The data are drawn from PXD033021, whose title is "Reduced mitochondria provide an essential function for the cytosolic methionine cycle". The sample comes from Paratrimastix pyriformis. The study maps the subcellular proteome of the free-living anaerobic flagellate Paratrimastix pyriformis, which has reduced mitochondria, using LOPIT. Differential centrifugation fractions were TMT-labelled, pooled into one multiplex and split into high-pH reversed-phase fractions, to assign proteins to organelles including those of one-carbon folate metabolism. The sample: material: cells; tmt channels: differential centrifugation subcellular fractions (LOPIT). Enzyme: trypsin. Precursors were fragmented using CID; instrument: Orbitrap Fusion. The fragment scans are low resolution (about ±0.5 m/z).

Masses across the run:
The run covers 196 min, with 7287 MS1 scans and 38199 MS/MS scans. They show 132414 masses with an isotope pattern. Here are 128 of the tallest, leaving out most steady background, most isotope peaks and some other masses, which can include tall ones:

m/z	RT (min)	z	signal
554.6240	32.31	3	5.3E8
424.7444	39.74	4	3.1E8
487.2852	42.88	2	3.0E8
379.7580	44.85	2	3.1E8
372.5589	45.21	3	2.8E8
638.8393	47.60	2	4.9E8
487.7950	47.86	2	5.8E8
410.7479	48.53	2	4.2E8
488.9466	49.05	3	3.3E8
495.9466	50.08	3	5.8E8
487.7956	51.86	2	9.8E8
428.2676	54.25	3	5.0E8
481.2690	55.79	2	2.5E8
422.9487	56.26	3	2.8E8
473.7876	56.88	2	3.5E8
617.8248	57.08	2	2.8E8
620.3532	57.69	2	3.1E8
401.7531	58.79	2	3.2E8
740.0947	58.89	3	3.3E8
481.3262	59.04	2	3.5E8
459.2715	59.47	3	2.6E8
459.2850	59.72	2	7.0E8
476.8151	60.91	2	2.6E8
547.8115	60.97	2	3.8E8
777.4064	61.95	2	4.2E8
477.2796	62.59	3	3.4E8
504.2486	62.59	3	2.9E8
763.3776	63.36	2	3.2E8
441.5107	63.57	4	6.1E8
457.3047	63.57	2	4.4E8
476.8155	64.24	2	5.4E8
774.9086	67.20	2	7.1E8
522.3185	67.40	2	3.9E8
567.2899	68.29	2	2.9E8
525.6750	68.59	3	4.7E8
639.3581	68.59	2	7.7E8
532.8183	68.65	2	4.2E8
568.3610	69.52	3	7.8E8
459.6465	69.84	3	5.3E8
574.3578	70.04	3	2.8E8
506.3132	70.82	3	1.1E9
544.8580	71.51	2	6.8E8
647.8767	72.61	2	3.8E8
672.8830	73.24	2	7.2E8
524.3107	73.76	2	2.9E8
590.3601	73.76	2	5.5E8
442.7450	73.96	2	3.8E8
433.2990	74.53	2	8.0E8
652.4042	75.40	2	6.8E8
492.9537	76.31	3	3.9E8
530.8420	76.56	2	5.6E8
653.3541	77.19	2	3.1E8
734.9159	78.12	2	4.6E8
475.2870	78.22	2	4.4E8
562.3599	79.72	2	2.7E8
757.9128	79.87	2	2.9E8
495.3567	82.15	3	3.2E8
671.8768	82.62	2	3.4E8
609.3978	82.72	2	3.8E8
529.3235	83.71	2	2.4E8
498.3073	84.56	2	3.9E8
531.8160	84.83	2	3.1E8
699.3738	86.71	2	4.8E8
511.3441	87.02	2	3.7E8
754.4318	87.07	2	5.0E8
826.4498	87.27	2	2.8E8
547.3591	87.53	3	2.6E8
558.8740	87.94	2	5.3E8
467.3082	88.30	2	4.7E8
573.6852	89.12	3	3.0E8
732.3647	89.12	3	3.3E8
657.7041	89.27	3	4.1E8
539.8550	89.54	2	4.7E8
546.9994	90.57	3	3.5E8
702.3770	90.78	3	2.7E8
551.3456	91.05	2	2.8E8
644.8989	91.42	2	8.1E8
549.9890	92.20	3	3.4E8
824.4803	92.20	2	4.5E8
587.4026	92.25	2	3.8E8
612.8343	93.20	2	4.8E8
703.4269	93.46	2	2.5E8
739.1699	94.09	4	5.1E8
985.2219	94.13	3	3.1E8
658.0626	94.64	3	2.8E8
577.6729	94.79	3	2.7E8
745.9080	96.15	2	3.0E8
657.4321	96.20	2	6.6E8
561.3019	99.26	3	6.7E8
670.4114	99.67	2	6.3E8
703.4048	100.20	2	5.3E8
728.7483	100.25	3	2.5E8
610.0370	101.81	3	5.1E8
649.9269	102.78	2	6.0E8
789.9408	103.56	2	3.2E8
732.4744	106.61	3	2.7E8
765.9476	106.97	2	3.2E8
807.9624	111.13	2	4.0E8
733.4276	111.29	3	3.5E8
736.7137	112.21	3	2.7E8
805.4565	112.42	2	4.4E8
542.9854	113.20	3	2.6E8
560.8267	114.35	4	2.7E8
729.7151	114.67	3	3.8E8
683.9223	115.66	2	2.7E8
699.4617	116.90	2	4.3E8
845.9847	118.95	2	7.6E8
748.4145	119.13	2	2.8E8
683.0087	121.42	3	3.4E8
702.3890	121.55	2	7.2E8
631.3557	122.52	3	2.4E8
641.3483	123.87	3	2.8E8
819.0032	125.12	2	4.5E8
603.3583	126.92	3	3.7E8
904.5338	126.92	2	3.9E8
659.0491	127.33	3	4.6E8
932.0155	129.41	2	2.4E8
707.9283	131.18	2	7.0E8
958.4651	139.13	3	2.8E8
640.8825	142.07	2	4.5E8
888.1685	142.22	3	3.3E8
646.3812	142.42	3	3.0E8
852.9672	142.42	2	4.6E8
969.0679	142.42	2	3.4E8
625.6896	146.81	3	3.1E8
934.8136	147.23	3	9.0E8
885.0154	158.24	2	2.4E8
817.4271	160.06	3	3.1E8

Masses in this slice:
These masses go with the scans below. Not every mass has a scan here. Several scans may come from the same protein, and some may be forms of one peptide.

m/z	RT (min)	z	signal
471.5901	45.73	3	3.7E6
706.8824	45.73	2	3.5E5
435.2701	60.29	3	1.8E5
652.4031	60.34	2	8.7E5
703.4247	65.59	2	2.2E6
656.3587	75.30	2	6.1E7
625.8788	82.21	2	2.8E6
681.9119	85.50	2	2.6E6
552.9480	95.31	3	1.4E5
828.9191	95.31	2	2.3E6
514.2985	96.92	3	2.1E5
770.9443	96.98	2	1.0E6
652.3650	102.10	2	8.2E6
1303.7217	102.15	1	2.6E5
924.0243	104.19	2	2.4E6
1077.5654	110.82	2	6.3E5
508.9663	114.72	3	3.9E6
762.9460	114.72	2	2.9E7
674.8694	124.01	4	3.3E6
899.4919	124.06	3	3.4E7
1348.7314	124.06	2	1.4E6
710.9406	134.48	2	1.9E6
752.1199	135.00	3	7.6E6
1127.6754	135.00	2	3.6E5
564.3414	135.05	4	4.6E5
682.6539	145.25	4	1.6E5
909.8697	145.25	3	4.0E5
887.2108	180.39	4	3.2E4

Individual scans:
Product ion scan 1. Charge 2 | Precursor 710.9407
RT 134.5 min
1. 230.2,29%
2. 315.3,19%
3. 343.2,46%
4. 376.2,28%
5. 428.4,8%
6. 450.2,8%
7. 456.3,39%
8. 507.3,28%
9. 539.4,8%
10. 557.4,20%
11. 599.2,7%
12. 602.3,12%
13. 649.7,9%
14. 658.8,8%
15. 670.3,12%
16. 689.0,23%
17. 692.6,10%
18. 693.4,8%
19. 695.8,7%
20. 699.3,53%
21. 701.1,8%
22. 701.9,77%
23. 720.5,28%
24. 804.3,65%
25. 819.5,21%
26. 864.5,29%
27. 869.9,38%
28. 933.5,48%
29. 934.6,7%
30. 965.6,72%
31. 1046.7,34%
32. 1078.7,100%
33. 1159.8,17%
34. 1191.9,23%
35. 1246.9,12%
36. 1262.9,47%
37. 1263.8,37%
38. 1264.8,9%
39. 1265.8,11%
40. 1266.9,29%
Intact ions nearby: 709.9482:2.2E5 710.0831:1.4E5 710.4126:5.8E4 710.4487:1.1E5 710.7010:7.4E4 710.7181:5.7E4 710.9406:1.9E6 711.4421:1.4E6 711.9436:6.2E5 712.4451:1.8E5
Likeliest peptide: [TMT6plex]-LLTYVNILSR - 99%
From: Tenascin (PAPYR_951, A0ABQ8UT77)
Fragment annotation: a1 = 315.3 | b1 = 343.2 | a2 = 428.4 | b2 = 456.3 | b3-H2O = 539.4 | b3 = 557.4 | y5 = 602.3 | a4 = 692.6 | p-H2O^2 = 701.9 | b4 = 720.5 | b5 = 819.5 | y7 = 864.5 | b6 = 933.5 | b6 13C = 934.6 | y8 = 965.6 | b7 = 1046.7 | y9 = 1078.7 | b8 = 1159.8 | b9 = 1246.9

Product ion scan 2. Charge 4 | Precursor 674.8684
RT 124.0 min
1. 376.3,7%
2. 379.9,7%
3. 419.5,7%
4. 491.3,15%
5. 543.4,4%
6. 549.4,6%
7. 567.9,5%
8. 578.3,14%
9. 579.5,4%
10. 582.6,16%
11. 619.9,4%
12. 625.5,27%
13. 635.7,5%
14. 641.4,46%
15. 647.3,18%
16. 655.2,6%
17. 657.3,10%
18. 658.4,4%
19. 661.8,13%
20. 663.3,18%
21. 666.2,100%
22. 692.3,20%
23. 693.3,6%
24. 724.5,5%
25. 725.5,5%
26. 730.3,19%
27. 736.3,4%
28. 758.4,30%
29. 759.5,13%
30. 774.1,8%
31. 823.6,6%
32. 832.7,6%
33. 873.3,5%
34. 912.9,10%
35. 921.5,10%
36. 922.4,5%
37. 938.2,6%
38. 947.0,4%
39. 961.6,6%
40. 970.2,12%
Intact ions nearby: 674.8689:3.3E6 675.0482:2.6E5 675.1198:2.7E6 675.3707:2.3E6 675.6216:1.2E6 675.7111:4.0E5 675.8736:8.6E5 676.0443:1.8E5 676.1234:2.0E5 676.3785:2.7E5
Likeliest peptide: [TMT6plex]-LTVNTPPANTYYVVELNSDK[TMT6plex] - 99%
From: Tenascin (PAPYR_951, A0ABQ8UT77)
Fragment annotation: y1 = 376.3 | y2 = 491.3 | b3 = 543.4 | y3 = 578.3 | b10^2 = 619.9 | b4 = 657.3 | b4 13C = 658.4 | y4 = 692.3 | y4 13C = 693.3 | y10^2 = 730.3 | b5 = 758.4 | b5 13C = 759.5 | y14-NH3^2 or y14-H2O^2 = 912.9 | y14^2 = 921.5 | y15^2 = 970.2

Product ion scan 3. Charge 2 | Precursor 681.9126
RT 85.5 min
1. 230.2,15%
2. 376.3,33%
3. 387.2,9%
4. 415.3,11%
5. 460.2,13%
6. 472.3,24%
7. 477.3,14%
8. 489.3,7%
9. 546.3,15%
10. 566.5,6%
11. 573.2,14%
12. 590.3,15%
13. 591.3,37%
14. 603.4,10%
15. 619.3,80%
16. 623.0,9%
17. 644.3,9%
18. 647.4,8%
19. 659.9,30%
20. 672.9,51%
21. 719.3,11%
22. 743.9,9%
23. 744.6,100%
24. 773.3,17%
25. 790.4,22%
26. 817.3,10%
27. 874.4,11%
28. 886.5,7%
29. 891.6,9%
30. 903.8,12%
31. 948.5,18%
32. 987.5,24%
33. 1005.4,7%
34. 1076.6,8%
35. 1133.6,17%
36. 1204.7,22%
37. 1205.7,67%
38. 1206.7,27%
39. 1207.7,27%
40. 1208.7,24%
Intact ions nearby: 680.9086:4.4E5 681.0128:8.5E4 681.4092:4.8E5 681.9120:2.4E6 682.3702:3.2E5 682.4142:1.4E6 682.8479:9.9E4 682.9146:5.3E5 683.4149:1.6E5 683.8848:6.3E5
Likeliest peptide: [TMT6plex]-TEIAELTK[TMT6plex] - 80% / something unlisted - 20%
From: Cilia- and flagella-associated protein 57 (PAPYR_6134, A0ABQ8UFZ9), if the peptide is right
Fragment annotation: y1 = 376.3 | b2 = 460.2 | y2 = 477.3 | b3 = 573.2 | y3 = 590.3 | b4 = 644.3 | p-H2O^2 = 672.9 | y4 = 719.3 | b5 = 773.3 | y5 = 790.4 | y6 = 903.8 | b7 = 987.5

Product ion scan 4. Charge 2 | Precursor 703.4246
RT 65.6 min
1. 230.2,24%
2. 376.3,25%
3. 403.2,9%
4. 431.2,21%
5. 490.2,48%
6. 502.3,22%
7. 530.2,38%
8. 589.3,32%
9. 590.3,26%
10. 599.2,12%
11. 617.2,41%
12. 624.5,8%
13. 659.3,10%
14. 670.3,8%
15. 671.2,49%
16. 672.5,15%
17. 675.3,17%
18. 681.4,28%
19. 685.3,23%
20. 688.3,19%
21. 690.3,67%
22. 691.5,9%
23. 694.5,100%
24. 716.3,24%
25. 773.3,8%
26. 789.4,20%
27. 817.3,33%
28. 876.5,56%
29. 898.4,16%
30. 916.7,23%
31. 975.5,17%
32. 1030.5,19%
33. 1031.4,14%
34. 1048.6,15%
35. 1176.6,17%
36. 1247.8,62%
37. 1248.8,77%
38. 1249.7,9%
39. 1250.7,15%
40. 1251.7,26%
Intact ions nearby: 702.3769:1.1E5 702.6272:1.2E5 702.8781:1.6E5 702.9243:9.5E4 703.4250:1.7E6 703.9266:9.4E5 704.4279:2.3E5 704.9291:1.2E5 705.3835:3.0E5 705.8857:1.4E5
Likeliest peptide: [TMT6plex]-GGSVSVTVNK[TMT6plex] - 99%
From: Tenascin (PAPYR_951, A0ABQ8UT77)
Fragment annotation: y1 = 376.3 | a3 = 403.2 | b3 = 431.2 | y2 = 490.2 | a4 = 502.3 | b4 = 530.2 | y3 = 589.3 | b5-H2O = 599.2 | b5 = 617.2 | a6 = 688.3 | y4 = 690.3 | y4 13C = 691.5 | p-H2O^2 = 694.5 | b6 = 716.3 | y5 = 789.4 | b7 = 817.3 | y6 = 876.5 | b8-H2O = 898.4 | y7 = 975.5 | b9 = 1030.5 | b9 13C = 1031.4

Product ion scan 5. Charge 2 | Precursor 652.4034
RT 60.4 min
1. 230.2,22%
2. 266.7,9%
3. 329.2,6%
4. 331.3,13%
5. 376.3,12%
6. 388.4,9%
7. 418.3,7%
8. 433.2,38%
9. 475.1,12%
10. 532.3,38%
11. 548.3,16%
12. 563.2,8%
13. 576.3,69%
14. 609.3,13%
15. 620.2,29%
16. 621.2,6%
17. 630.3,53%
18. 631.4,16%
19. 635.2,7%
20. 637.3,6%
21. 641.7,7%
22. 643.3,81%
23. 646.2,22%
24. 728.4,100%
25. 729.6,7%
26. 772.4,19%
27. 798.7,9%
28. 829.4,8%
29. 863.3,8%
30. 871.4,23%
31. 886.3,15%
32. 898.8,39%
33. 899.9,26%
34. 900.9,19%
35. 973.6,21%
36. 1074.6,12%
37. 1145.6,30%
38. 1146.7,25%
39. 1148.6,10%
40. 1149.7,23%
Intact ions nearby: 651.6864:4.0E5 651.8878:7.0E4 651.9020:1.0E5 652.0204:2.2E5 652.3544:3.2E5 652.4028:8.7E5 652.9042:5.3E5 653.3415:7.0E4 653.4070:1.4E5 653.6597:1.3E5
Likeliest peptide: [TMT6plex]-TSGTPVVGK[TMT6plex] - 99%
From: Tenascin (PAPYR_951, A0ABQ8UT77)
Fragment annotation: b1 = 331.3 | y1 = 376.3 | b2 = 418.3 | y2 = 433.2 | b3 = 475.1 | y3 = 532.3 | a4 = 548.3 | b4 = 576.3 | p-H2O^2 = 643.3 | y5 = 728.4 | b6 = 772.4 | y6 = 829.4 | b7 = 871.4 | y8 = 973.6

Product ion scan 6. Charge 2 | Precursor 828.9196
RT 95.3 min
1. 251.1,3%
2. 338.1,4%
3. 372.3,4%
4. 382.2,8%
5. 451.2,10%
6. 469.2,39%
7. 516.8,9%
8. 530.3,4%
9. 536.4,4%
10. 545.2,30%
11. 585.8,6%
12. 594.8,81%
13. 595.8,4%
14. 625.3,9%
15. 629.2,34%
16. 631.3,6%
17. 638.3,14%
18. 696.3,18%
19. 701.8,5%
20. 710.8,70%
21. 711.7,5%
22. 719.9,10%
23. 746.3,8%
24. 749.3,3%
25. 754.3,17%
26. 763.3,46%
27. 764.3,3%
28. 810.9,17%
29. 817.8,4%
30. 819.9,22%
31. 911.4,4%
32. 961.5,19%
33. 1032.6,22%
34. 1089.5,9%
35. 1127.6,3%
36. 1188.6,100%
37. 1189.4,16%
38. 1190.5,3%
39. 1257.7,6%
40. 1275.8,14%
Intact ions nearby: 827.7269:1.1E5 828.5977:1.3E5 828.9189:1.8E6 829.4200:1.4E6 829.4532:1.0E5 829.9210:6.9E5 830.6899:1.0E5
Likeliest peptide: [TMT6plex]-AASATDSQAGVSYSL - 99%
From: Tenascin (PAPYR_951, A0ABQ8UT77)
Fragment annotation: b2 = 372.3 | y3 = 382.2 | y4-H2O = 451.2 | y4 = 469.2 | b4 = 530.3 | y6 = 625.3 | b5 = 631.3 | y7 = 696.3 | b6 = 746.3 | p-H2O^2 = 819.9 | y9 = 911.4 | b8 = 961.5 | b9 = 1032.6 | b10 = 1089.5 | y11 = 1127.6 | b11 = 1188.6 | b11 13C = 1189.4 | b12-H2O = 1257.7 | b12 = 1275.8

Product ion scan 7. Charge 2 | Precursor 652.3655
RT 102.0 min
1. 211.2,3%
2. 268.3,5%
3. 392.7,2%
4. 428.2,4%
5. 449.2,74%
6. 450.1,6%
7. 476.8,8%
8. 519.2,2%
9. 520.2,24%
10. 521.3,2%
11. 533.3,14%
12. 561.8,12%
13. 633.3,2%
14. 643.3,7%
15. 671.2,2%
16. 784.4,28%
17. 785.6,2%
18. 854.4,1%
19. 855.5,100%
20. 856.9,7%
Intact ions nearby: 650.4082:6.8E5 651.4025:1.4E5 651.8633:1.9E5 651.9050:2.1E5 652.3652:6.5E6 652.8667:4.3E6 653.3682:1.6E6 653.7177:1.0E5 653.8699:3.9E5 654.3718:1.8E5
Likeliest peptide: [TMT6plex]-QNQALAPIGY - 90%
From: Tenascin (PAPYR_951, A0ABQ8UT77)
Fragment annotation: y4 = 449.2 | y4 13C = 450.1 | y5 = 520.2 | y5 13C = 521.3 | y6 = 633.3 | b4 = 671.2 | b5 = 784.4 | b6 = 855.5

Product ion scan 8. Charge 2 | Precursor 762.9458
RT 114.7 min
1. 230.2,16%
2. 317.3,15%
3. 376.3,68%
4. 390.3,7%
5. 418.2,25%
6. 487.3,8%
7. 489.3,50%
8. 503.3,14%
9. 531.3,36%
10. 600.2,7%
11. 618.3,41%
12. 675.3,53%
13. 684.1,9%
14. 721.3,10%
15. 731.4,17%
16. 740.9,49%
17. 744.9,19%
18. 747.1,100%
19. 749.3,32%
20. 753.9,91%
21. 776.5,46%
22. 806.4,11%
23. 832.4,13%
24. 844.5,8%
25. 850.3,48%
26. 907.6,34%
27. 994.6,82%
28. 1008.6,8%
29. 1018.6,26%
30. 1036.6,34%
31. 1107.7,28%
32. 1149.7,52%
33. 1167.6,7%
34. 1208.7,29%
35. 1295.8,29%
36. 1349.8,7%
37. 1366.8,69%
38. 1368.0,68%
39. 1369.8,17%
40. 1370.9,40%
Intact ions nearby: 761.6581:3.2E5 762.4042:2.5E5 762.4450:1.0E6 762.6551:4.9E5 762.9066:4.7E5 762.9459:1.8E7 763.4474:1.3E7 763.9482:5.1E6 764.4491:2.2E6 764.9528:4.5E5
Likeliest peptide: [TMT6plex]-STLSMTWLK[TMT6plex] - 99%
From: Tenascin (PAPYR_951, A0ABQ8UT77)
Fragment annotation: b1 = 317.3 | y1 = 376.3 | a2 = 390.3 | b2 = 418.2 | y2 = 489.3 | a3 = 503.3 | b3 = 531.3 | b4-H2O = 600.2 | b4 = 618.3 | y3 = 675.3 | a5 = 721.3 | b5-H2O = 731.4 | b5 = 749.3 | p-H2O^2 = 753.9 | y4 = 776.5 | b6-H2O = 832.4 | b6 = 850.3 | y5 = 907.6 | y6 = 994.6 | a7 = 1008.6 | b7-H2O = 1018.6 | b7 = 1036.6 | y7 = 1107.7 | b8 = 1149.7 | y8 = 1208.7

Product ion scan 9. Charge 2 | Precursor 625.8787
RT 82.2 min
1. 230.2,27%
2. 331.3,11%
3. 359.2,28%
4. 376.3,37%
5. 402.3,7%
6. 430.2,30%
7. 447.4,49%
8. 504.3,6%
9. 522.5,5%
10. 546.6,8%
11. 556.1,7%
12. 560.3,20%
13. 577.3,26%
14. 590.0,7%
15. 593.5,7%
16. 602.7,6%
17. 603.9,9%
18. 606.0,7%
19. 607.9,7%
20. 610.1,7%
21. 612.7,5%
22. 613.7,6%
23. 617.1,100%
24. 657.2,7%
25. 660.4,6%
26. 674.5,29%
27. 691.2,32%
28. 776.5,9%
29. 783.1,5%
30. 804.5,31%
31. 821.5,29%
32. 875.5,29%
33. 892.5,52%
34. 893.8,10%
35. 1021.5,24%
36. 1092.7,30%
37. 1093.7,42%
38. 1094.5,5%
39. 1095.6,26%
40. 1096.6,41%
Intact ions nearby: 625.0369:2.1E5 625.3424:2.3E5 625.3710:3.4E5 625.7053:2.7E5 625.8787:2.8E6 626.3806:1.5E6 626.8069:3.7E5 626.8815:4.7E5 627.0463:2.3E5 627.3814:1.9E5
Likeliest peptide: [TMT6plex]-EAFNIAK[TMT6plex] - 99%
From: Cilia- and flagella-associated protein 57 (PAPYR_6134, A0ABQ8UFZ9)
Fragment annotation: a1 = 331.3 | b1 = 359.2 | y1 = 376.3 | a2 = 402.3 | b2 = 430.2 | y2 = 447.4 | y3 = 560.3 | b3 = 577.3 | p-H2O^2 = 617.1 | y4 = 674.5 | b4 = 691.2 | a5 = 776.5 | b5 = 804.5 | y5 = 821.5 | b6 = 875.5 | y6 = 892.5

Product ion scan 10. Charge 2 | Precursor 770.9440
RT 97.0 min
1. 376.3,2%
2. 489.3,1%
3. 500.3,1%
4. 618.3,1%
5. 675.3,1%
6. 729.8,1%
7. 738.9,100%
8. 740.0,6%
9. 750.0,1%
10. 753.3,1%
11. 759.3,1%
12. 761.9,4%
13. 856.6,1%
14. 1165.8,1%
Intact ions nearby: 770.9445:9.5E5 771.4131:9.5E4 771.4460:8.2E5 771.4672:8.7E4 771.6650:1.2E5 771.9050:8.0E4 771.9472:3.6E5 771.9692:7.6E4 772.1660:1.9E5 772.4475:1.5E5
Relative to scan 8, the neutral mass is about 16.00 Da heavier. The peaks in common include that scan's b4, y1 and y2.
Likeliest peptide: [TMT6plex]-STLSM[Oxidation]TWLK[TMT6plex] - 90%
From: Tenascin (PAPYR_951, A0ABQ8UT77)
Fragment annotation: y1 = 376.3 | y2 = 489.3 | b4 = 618.3 | p-H2O^2 = 761.9

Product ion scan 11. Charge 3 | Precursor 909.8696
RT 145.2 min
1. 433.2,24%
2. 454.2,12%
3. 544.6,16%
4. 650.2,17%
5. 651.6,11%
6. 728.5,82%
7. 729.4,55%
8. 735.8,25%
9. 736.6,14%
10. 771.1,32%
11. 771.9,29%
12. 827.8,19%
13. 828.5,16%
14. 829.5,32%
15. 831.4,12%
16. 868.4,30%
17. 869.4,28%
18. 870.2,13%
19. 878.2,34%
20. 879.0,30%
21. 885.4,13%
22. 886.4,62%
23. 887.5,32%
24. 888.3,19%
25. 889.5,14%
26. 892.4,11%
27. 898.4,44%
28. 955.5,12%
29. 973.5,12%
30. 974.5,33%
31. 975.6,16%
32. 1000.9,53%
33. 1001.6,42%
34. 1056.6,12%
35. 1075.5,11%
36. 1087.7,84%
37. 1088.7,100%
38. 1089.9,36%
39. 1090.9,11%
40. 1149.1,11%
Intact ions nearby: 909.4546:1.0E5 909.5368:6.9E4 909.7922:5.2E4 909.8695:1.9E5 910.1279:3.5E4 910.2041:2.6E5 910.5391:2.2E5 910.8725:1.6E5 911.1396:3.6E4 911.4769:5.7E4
Against scan 5, this peptide measures about 1423.79 Da heavier. Shared peaks include that scan's y2, y5, y6 and y8.
Likeliest peptide: [TMT6plex]-SITATSLAIPDAVALTSGTPVVGK[TMT6plex] - 90%
From: Tenascin (PAPYR_951, A0ABQ8UT77)
Fragment annotation: y2 = 433.2 | y5 = 728.5 | b13^2 = 735.8 | b14^2 = 771.1 | b15^2 = 827.8 | y6 = 829.5 | b16^2 = 878.2 | b7-H2O = 885.4 | y7 = 886.4 | y7 13C = 887.5 | y8-H2O = 955.5 | y8 = 973.5 | b8 = 974.5 | b8 13C = 975.6 | b19^2 = 1000.9 | y9-H2O = 1056.6 | b9 = 1087.7

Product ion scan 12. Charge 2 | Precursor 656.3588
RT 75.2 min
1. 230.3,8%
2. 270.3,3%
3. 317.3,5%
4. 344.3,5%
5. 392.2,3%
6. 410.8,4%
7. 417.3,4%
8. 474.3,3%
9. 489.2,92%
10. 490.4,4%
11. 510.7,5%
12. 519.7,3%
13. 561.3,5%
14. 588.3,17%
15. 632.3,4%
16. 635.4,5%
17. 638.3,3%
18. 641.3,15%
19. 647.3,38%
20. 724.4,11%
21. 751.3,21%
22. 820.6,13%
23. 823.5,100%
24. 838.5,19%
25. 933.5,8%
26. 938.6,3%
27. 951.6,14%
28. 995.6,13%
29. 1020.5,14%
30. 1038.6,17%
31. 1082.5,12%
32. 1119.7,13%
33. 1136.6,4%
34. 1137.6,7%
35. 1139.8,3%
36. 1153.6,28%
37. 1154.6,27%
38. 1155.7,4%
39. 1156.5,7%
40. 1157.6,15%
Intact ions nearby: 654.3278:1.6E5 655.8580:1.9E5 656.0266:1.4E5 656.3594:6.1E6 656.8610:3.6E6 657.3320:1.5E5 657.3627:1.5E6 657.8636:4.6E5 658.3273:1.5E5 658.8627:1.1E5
Likeliest peptide: [TMT6plex]-SGDVYSLSVR - 99%
From: Tenascin (PAPYR_951, A0ABQ8UT77)
Fragment annotation: b1 = 317.3 | y3-NH3 = 344.3 | y4 = 474.3 | b3 = 489.2 | b3 13C = 490.4 | y5 = 561.3 | b4 = 588.3 | p-H2O^2 = 647.3 | y6 = 724.4 | b5 = 751.3 | b6-H2O = 820.6 | y7 = 823.5 | b6 = 838.5 | b7-H2O = 933.5 | y8 = 938.6 | b7 = 951.6 | y9 = 995.6 | b8-H2O = 1020.5 | b8 = 1038.6 | b9-H2O = 1119.7 | b9 = 1137.6

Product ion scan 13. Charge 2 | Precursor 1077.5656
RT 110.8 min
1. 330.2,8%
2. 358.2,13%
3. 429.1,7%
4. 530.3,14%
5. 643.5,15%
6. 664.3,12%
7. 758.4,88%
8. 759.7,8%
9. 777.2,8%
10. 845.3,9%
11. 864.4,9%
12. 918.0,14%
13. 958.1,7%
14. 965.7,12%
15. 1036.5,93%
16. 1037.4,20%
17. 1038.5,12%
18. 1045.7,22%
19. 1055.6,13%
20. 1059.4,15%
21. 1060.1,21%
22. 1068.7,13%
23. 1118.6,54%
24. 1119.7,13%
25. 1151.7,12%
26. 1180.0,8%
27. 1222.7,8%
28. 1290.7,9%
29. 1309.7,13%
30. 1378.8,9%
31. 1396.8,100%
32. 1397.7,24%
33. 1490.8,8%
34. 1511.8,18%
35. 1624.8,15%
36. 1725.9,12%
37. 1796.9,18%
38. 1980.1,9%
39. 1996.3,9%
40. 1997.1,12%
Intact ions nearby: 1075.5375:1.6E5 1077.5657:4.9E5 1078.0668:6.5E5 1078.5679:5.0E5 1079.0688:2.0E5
Likeliest peptide: [TMT6plex]-QATLDSSADATSLTFQIR - 99%
From: Tenascin (PAPYR_951, A0ABQ8UT77)
Fragment annotation: a1 = 330.2 | b1 = 358.2 | b2 = 429.1 | b3 = 530.3 | b4 = 643.5 | y5 = 664.3 | b5 = 758.4 | y6-H2O = 759.7 | y6 = 777.2 | b6 = 845.3 | y7 = 864.4 | y8 = 965.7 | y9 = 1036.5 | y9 13C = 1037.4 | p-H2O^2 = 1068.7 | b9 = 1118.6 | b9 13C = 1119.7 | y10 = 1151.7 | y11 = 1222.7 | b11 = 1290.7 | y12 = 1309.7 | y13-H2O = 1378.8 | y13 = 1396.8 | y13 13C = 1397.7 | b13 = 1490.8 | y14 = 1511.8 | y15 = 1624.8 | y16 = 1725.9 | y17 = 1796.9 | b17 = 1980.1

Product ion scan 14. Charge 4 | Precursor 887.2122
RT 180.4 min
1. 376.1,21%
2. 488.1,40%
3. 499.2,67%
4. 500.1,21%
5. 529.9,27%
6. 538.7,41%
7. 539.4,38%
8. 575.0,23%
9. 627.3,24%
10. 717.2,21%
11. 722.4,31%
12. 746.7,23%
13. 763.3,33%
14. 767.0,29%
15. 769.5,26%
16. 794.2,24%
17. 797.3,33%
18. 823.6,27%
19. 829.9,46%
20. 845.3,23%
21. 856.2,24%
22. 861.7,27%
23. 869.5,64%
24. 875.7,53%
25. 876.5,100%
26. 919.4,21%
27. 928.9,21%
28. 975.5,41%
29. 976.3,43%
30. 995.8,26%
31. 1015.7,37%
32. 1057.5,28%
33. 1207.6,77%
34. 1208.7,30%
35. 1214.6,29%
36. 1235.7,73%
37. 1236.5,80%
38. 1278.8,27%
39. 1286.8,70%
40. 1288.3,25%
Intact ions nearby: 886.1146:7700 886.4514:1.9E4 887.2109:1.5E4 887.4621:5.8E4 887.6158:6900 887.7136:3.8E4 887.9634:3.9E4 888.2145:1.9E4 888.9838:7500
Likeliest peptide: [TMT6plex]-TFADVLVTGGQDGSLVVTDLLDETDQQPGLGR - 90%
From: Cilia- and flagella-associated protein 57 (PAPYR_6134, A0ABQ8UFZ9)
Fragment annotation: y5 = 499.2 | y5 13C = 500.1 | y6 = 627.3 | b5 = 763.3 | b6 = 876.5 | y17-H2O^2 = 919.4 | y17^2 = 928.9 | b7 = 975.5 | b18^2 = 995.8 | y20^2 = 1057.5 | b22-H2O^2 = 1214.6 | y24^2 = 1235.7 | b23^2 = 1288.3

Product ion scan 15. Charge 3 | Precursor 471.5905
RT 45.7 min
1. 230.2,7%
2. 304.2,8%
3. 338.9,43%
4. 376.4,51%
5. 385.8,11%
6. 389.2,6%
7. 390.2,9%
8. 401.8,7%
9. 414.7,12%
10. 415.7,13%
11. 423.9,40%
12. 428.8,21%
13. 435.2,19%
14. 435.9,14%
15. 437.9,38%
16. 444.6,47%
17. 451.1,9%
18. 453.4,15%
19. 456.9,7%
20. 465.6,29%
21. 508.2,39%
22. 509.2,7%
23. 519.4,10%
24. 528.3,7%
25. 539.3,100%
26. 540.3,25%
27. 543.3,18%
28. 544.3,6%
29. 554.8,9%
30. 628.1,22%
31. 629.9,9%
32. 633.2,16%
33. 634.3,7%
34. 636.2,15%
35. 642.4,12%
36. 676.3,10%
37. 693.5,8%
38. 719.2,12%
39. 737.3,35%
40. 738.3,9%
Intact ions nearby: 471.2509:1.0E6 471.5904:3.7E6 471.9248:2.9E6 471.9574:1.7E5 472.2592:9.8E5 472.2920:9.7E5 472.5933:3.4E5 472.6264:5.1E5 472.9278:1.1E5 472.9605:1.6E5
Likeliest peptide: [TMT6plex]-YDQTHYK[TMT6plex] - 99%
From: Tenascin (PAPYR_951, A0ABQ8UT77)
Fragment annotation: y3^2 = 338.9 | y4^2 = 389.2 | b5-H2O^2 = 428.8 | b5^2 = 437.9 | y5^2 = 453.4 | p-H2O^3 = 465.6 | b2 = 508.2 | b2 13C = 509.2 | b6^2 = 519.4 | y2 = 539.3 | y2 13C = 540.3 | b3 = 636.2 | y3 = 676.3 | b4-H2O = 719.2 | b4 = 737.3 | b4 13C = 738.3

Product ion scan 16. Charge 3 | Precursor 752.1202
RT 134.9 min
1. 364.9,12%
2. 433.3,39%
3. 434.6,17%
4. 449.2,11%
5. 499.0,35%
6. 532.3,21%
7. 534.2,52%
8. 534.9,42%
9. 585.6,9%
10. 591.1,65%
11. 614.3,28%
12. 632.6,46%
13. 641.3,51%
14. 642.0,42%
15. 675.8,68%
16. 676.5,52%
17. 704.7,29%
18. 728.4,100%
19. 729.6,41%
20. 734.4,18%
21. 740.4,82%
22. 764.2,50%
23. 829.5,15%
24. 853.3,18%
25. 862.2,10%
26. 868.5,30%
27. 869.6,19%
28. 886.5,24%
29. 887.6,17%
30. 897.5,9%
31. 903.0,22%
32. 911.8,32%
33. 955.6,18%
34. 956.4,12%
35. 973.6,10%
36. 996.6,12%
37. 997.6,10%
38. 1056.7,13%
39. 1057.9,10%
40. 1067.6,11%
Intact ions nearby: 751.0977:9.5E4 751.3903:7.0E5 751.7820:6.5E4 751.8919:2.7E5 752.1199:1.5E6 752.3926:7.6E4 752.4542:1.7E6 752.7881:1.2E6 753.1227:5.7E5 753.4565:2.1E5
Relative to scan 11, the neutral mass is about 473.25 Da lighter. The peaks in common include scan 11's y2, y5, y6, y7 and y8. Moved by the same mass, divided by the ion's charge: that scan's b9 to 614.3 (b4 here), b14^2 to 534.2 (b9^2 here), b15^2 to 591.1 (b10^2 here), b16^2 to 641.3 (b11^2 here), b19^2 to 764.2 (b14^2 here).
Likeliest peptide: [TMT6plex]-SLAIPDAVALTSGTPVVGK[TMT6plex] - 99%
From: Tenascin (PAPYR_951, A0ABQ8UT77)
Fragment annotation: y5^2 = 364.9 | y2 = 433.3 | b7^2 = 449.2 | y3 = 532.3 | b9^2 = 534.2 | b10^2 = 591.1 | b4 = 614.3 | b11-H2O^2 = 632.6 | b11^2 = 641.3 | b12-H2O^2 = 675.8 | y5 = 728.4 | y5 13C = 729.6 | b14^2 = 764.2 | y6 = 829.5 | b16^2 = 862.2 | y7-H2O or y16-H2O^2 = 868.5 | y7 = 886.5 | y7 13C = 887.6 | b7 = 897.5 | b17^2 = 911.8 | y8-H2O = 955.6 | y8-H2O 13C = 956.4 | y8 = 973.6 | b8 = 996.6 | b9 = 1067.6

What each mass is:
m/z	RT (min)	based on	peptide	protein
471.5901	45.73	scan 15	[TMT6plex]-YDQTHYK[TMT6plex]	Tenascin (A0ABQ8UT77)
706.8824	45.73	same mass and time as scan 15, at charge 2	[TMT6plex]-YDQTHYK[TMT6plex]	Tenascin (A0ABQ8UT77)
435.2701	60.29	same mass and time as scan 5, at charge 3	[TMT6plex]-TSGTPVVGK[TMT6plex]	Tenascin (A0ABQ8UT77)
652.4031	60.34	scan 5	[TMT6plex]-TSGTPVVGK[TMT6plex]	Tenascin (A0ABQ8UT77)
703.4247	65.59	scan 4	[TMT6plex]-GGSVSVTVNK[TMT6plex]	Tenascin (A0ABQ8UT77)
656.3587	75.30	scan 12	[TMT6plex]-SGDVYSLSVR	Tenascin (A0ABQ8UT77)
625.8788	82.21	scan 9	[TMT6plex]-EAFNIAK[TMT6plex]	Cilia- and flagella-associated protein 57 (A0ABQ8UFZ9)
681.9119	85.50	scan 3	[TMT6plex]-TEIAELTK[TMT6plex] (uncertain)	Cilia- and flagella-associated protein 57 (A0ABQ8UFZ9), if the peptide is right
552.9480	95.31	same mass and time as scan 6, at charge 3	[TMT6plex]-AASATDSQAGVSYSL	Tenascin (A0ABQ8UT77)
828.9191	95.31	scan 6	[TMT6plex]-AASATDSQAGVSYSL	Tenascin (A0ABQ8UT77)
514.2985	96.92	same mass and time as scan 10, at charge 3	[TMT6plex]-STLSM[Oxidation]TWLK[TMT6plex]	Tenascin (A0ABQ8UT77)
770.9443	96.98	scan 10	[TMT6plex]-STLSM[Oxidation]TWLK[TMT6plex]	Tenascin (A0ABQ8UT77)
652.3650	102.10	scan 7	[TMT6plex]-QNQALAPIGY	Tenascin (A0ABQ8UT77)
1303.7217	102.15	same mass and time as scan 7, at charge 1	[TMT6plex]-QNQALAPIGY	Tenascin (A0ABQ8UT77)
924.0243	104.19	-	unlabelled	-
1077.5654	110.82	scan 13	[TMT6plex]-QATLDSSADATSLTFQIR	Tenascin (A0ABQ8UT77)
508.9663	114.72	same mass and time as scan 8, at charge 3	[TMT6plex]-STLSMTWLK[TMT6plex]	Tenascin (A0ABQ8UT77)
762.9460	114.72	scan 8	[TMT6plex]-STLSMTWLK[TMT6plex]	Tenascin (A0ABQ8UT77)
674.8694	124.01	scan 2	[TMT6plex]-LTVNTPPANTYYVVELNSDK[TMT6plex]	Tenascin (A0ABQ8UT77)
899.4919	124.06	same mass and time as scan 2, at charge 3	[TMT6plex]-LTVNTPPANTYYVVELNSDK[TMT6plex]	Tenascin (A0ABQ8UT77)
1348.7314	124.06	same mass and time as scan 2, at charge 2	[TMT6plex]-LTVNTPPANTYYVVELNSDK[TMT6plex]	Tenascin (A0ABQ8UT77)
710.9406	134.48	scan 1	[TMT6plex]-LLTYVNILSR	Tenascin (A0ABQ8UT77)
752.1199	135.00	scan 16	[TMT6plex]-SLAIPDAVALTSGTPVVGK[TMT6plex]	Tenascin (A0ABQ8UT77)
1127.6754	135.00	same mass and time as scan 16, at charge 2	[TMT6plex]-SLAIPDAVALTSGTPVVGK[TMT6plex]	Tenascin (A0ABQ8UT77)
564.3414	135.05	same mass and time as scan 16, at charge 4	[TMT6plex]-SLAIPDAVALTSGTPVVGK[TMT6plex]	Tenascin (A0ABQ8UT77)
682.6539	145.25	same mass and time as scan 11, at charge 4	[TMT6plex]-SITATSLAIPDAVALTSGTPVVGK[TMT6plex]	Tenascin (A0ABQ8UT77)
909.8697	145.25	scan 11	[TMT6plex]-SITATSLAIPDAVALTSGTPVVGK[TMT6plex]	Tenascin (A0ABQ8UT77)
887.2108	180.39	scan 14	[TMT6plex]-TFADVLVTGGQDGSLVVTDLLDETDQQPGLGR	Cilia- and flagella-associated protein 57 (A0ABQ8UFZ9)

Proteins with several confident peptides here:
- Scans 1, 2, 4, 5, 6, 7, 8, 10, 11, 12, 13, 15 and 16: 12 peptides of Tenascin (PAPYR_951, A0ABQ8UT77). These scans cover residues 54-82, 253-277, 335-344, 630-639, 674-691, 787-793, 887-910 and 935-944 of its 3574 residues.
- Scans 9 and 14: 2 peptides of Cilia- and flagella-associated protein 57 (PAPYR_6134, A0ABQ8UFZ9). These scans cover residues 400-431 and 504-510 of its 1096 residues. Scan 3 may belong here too.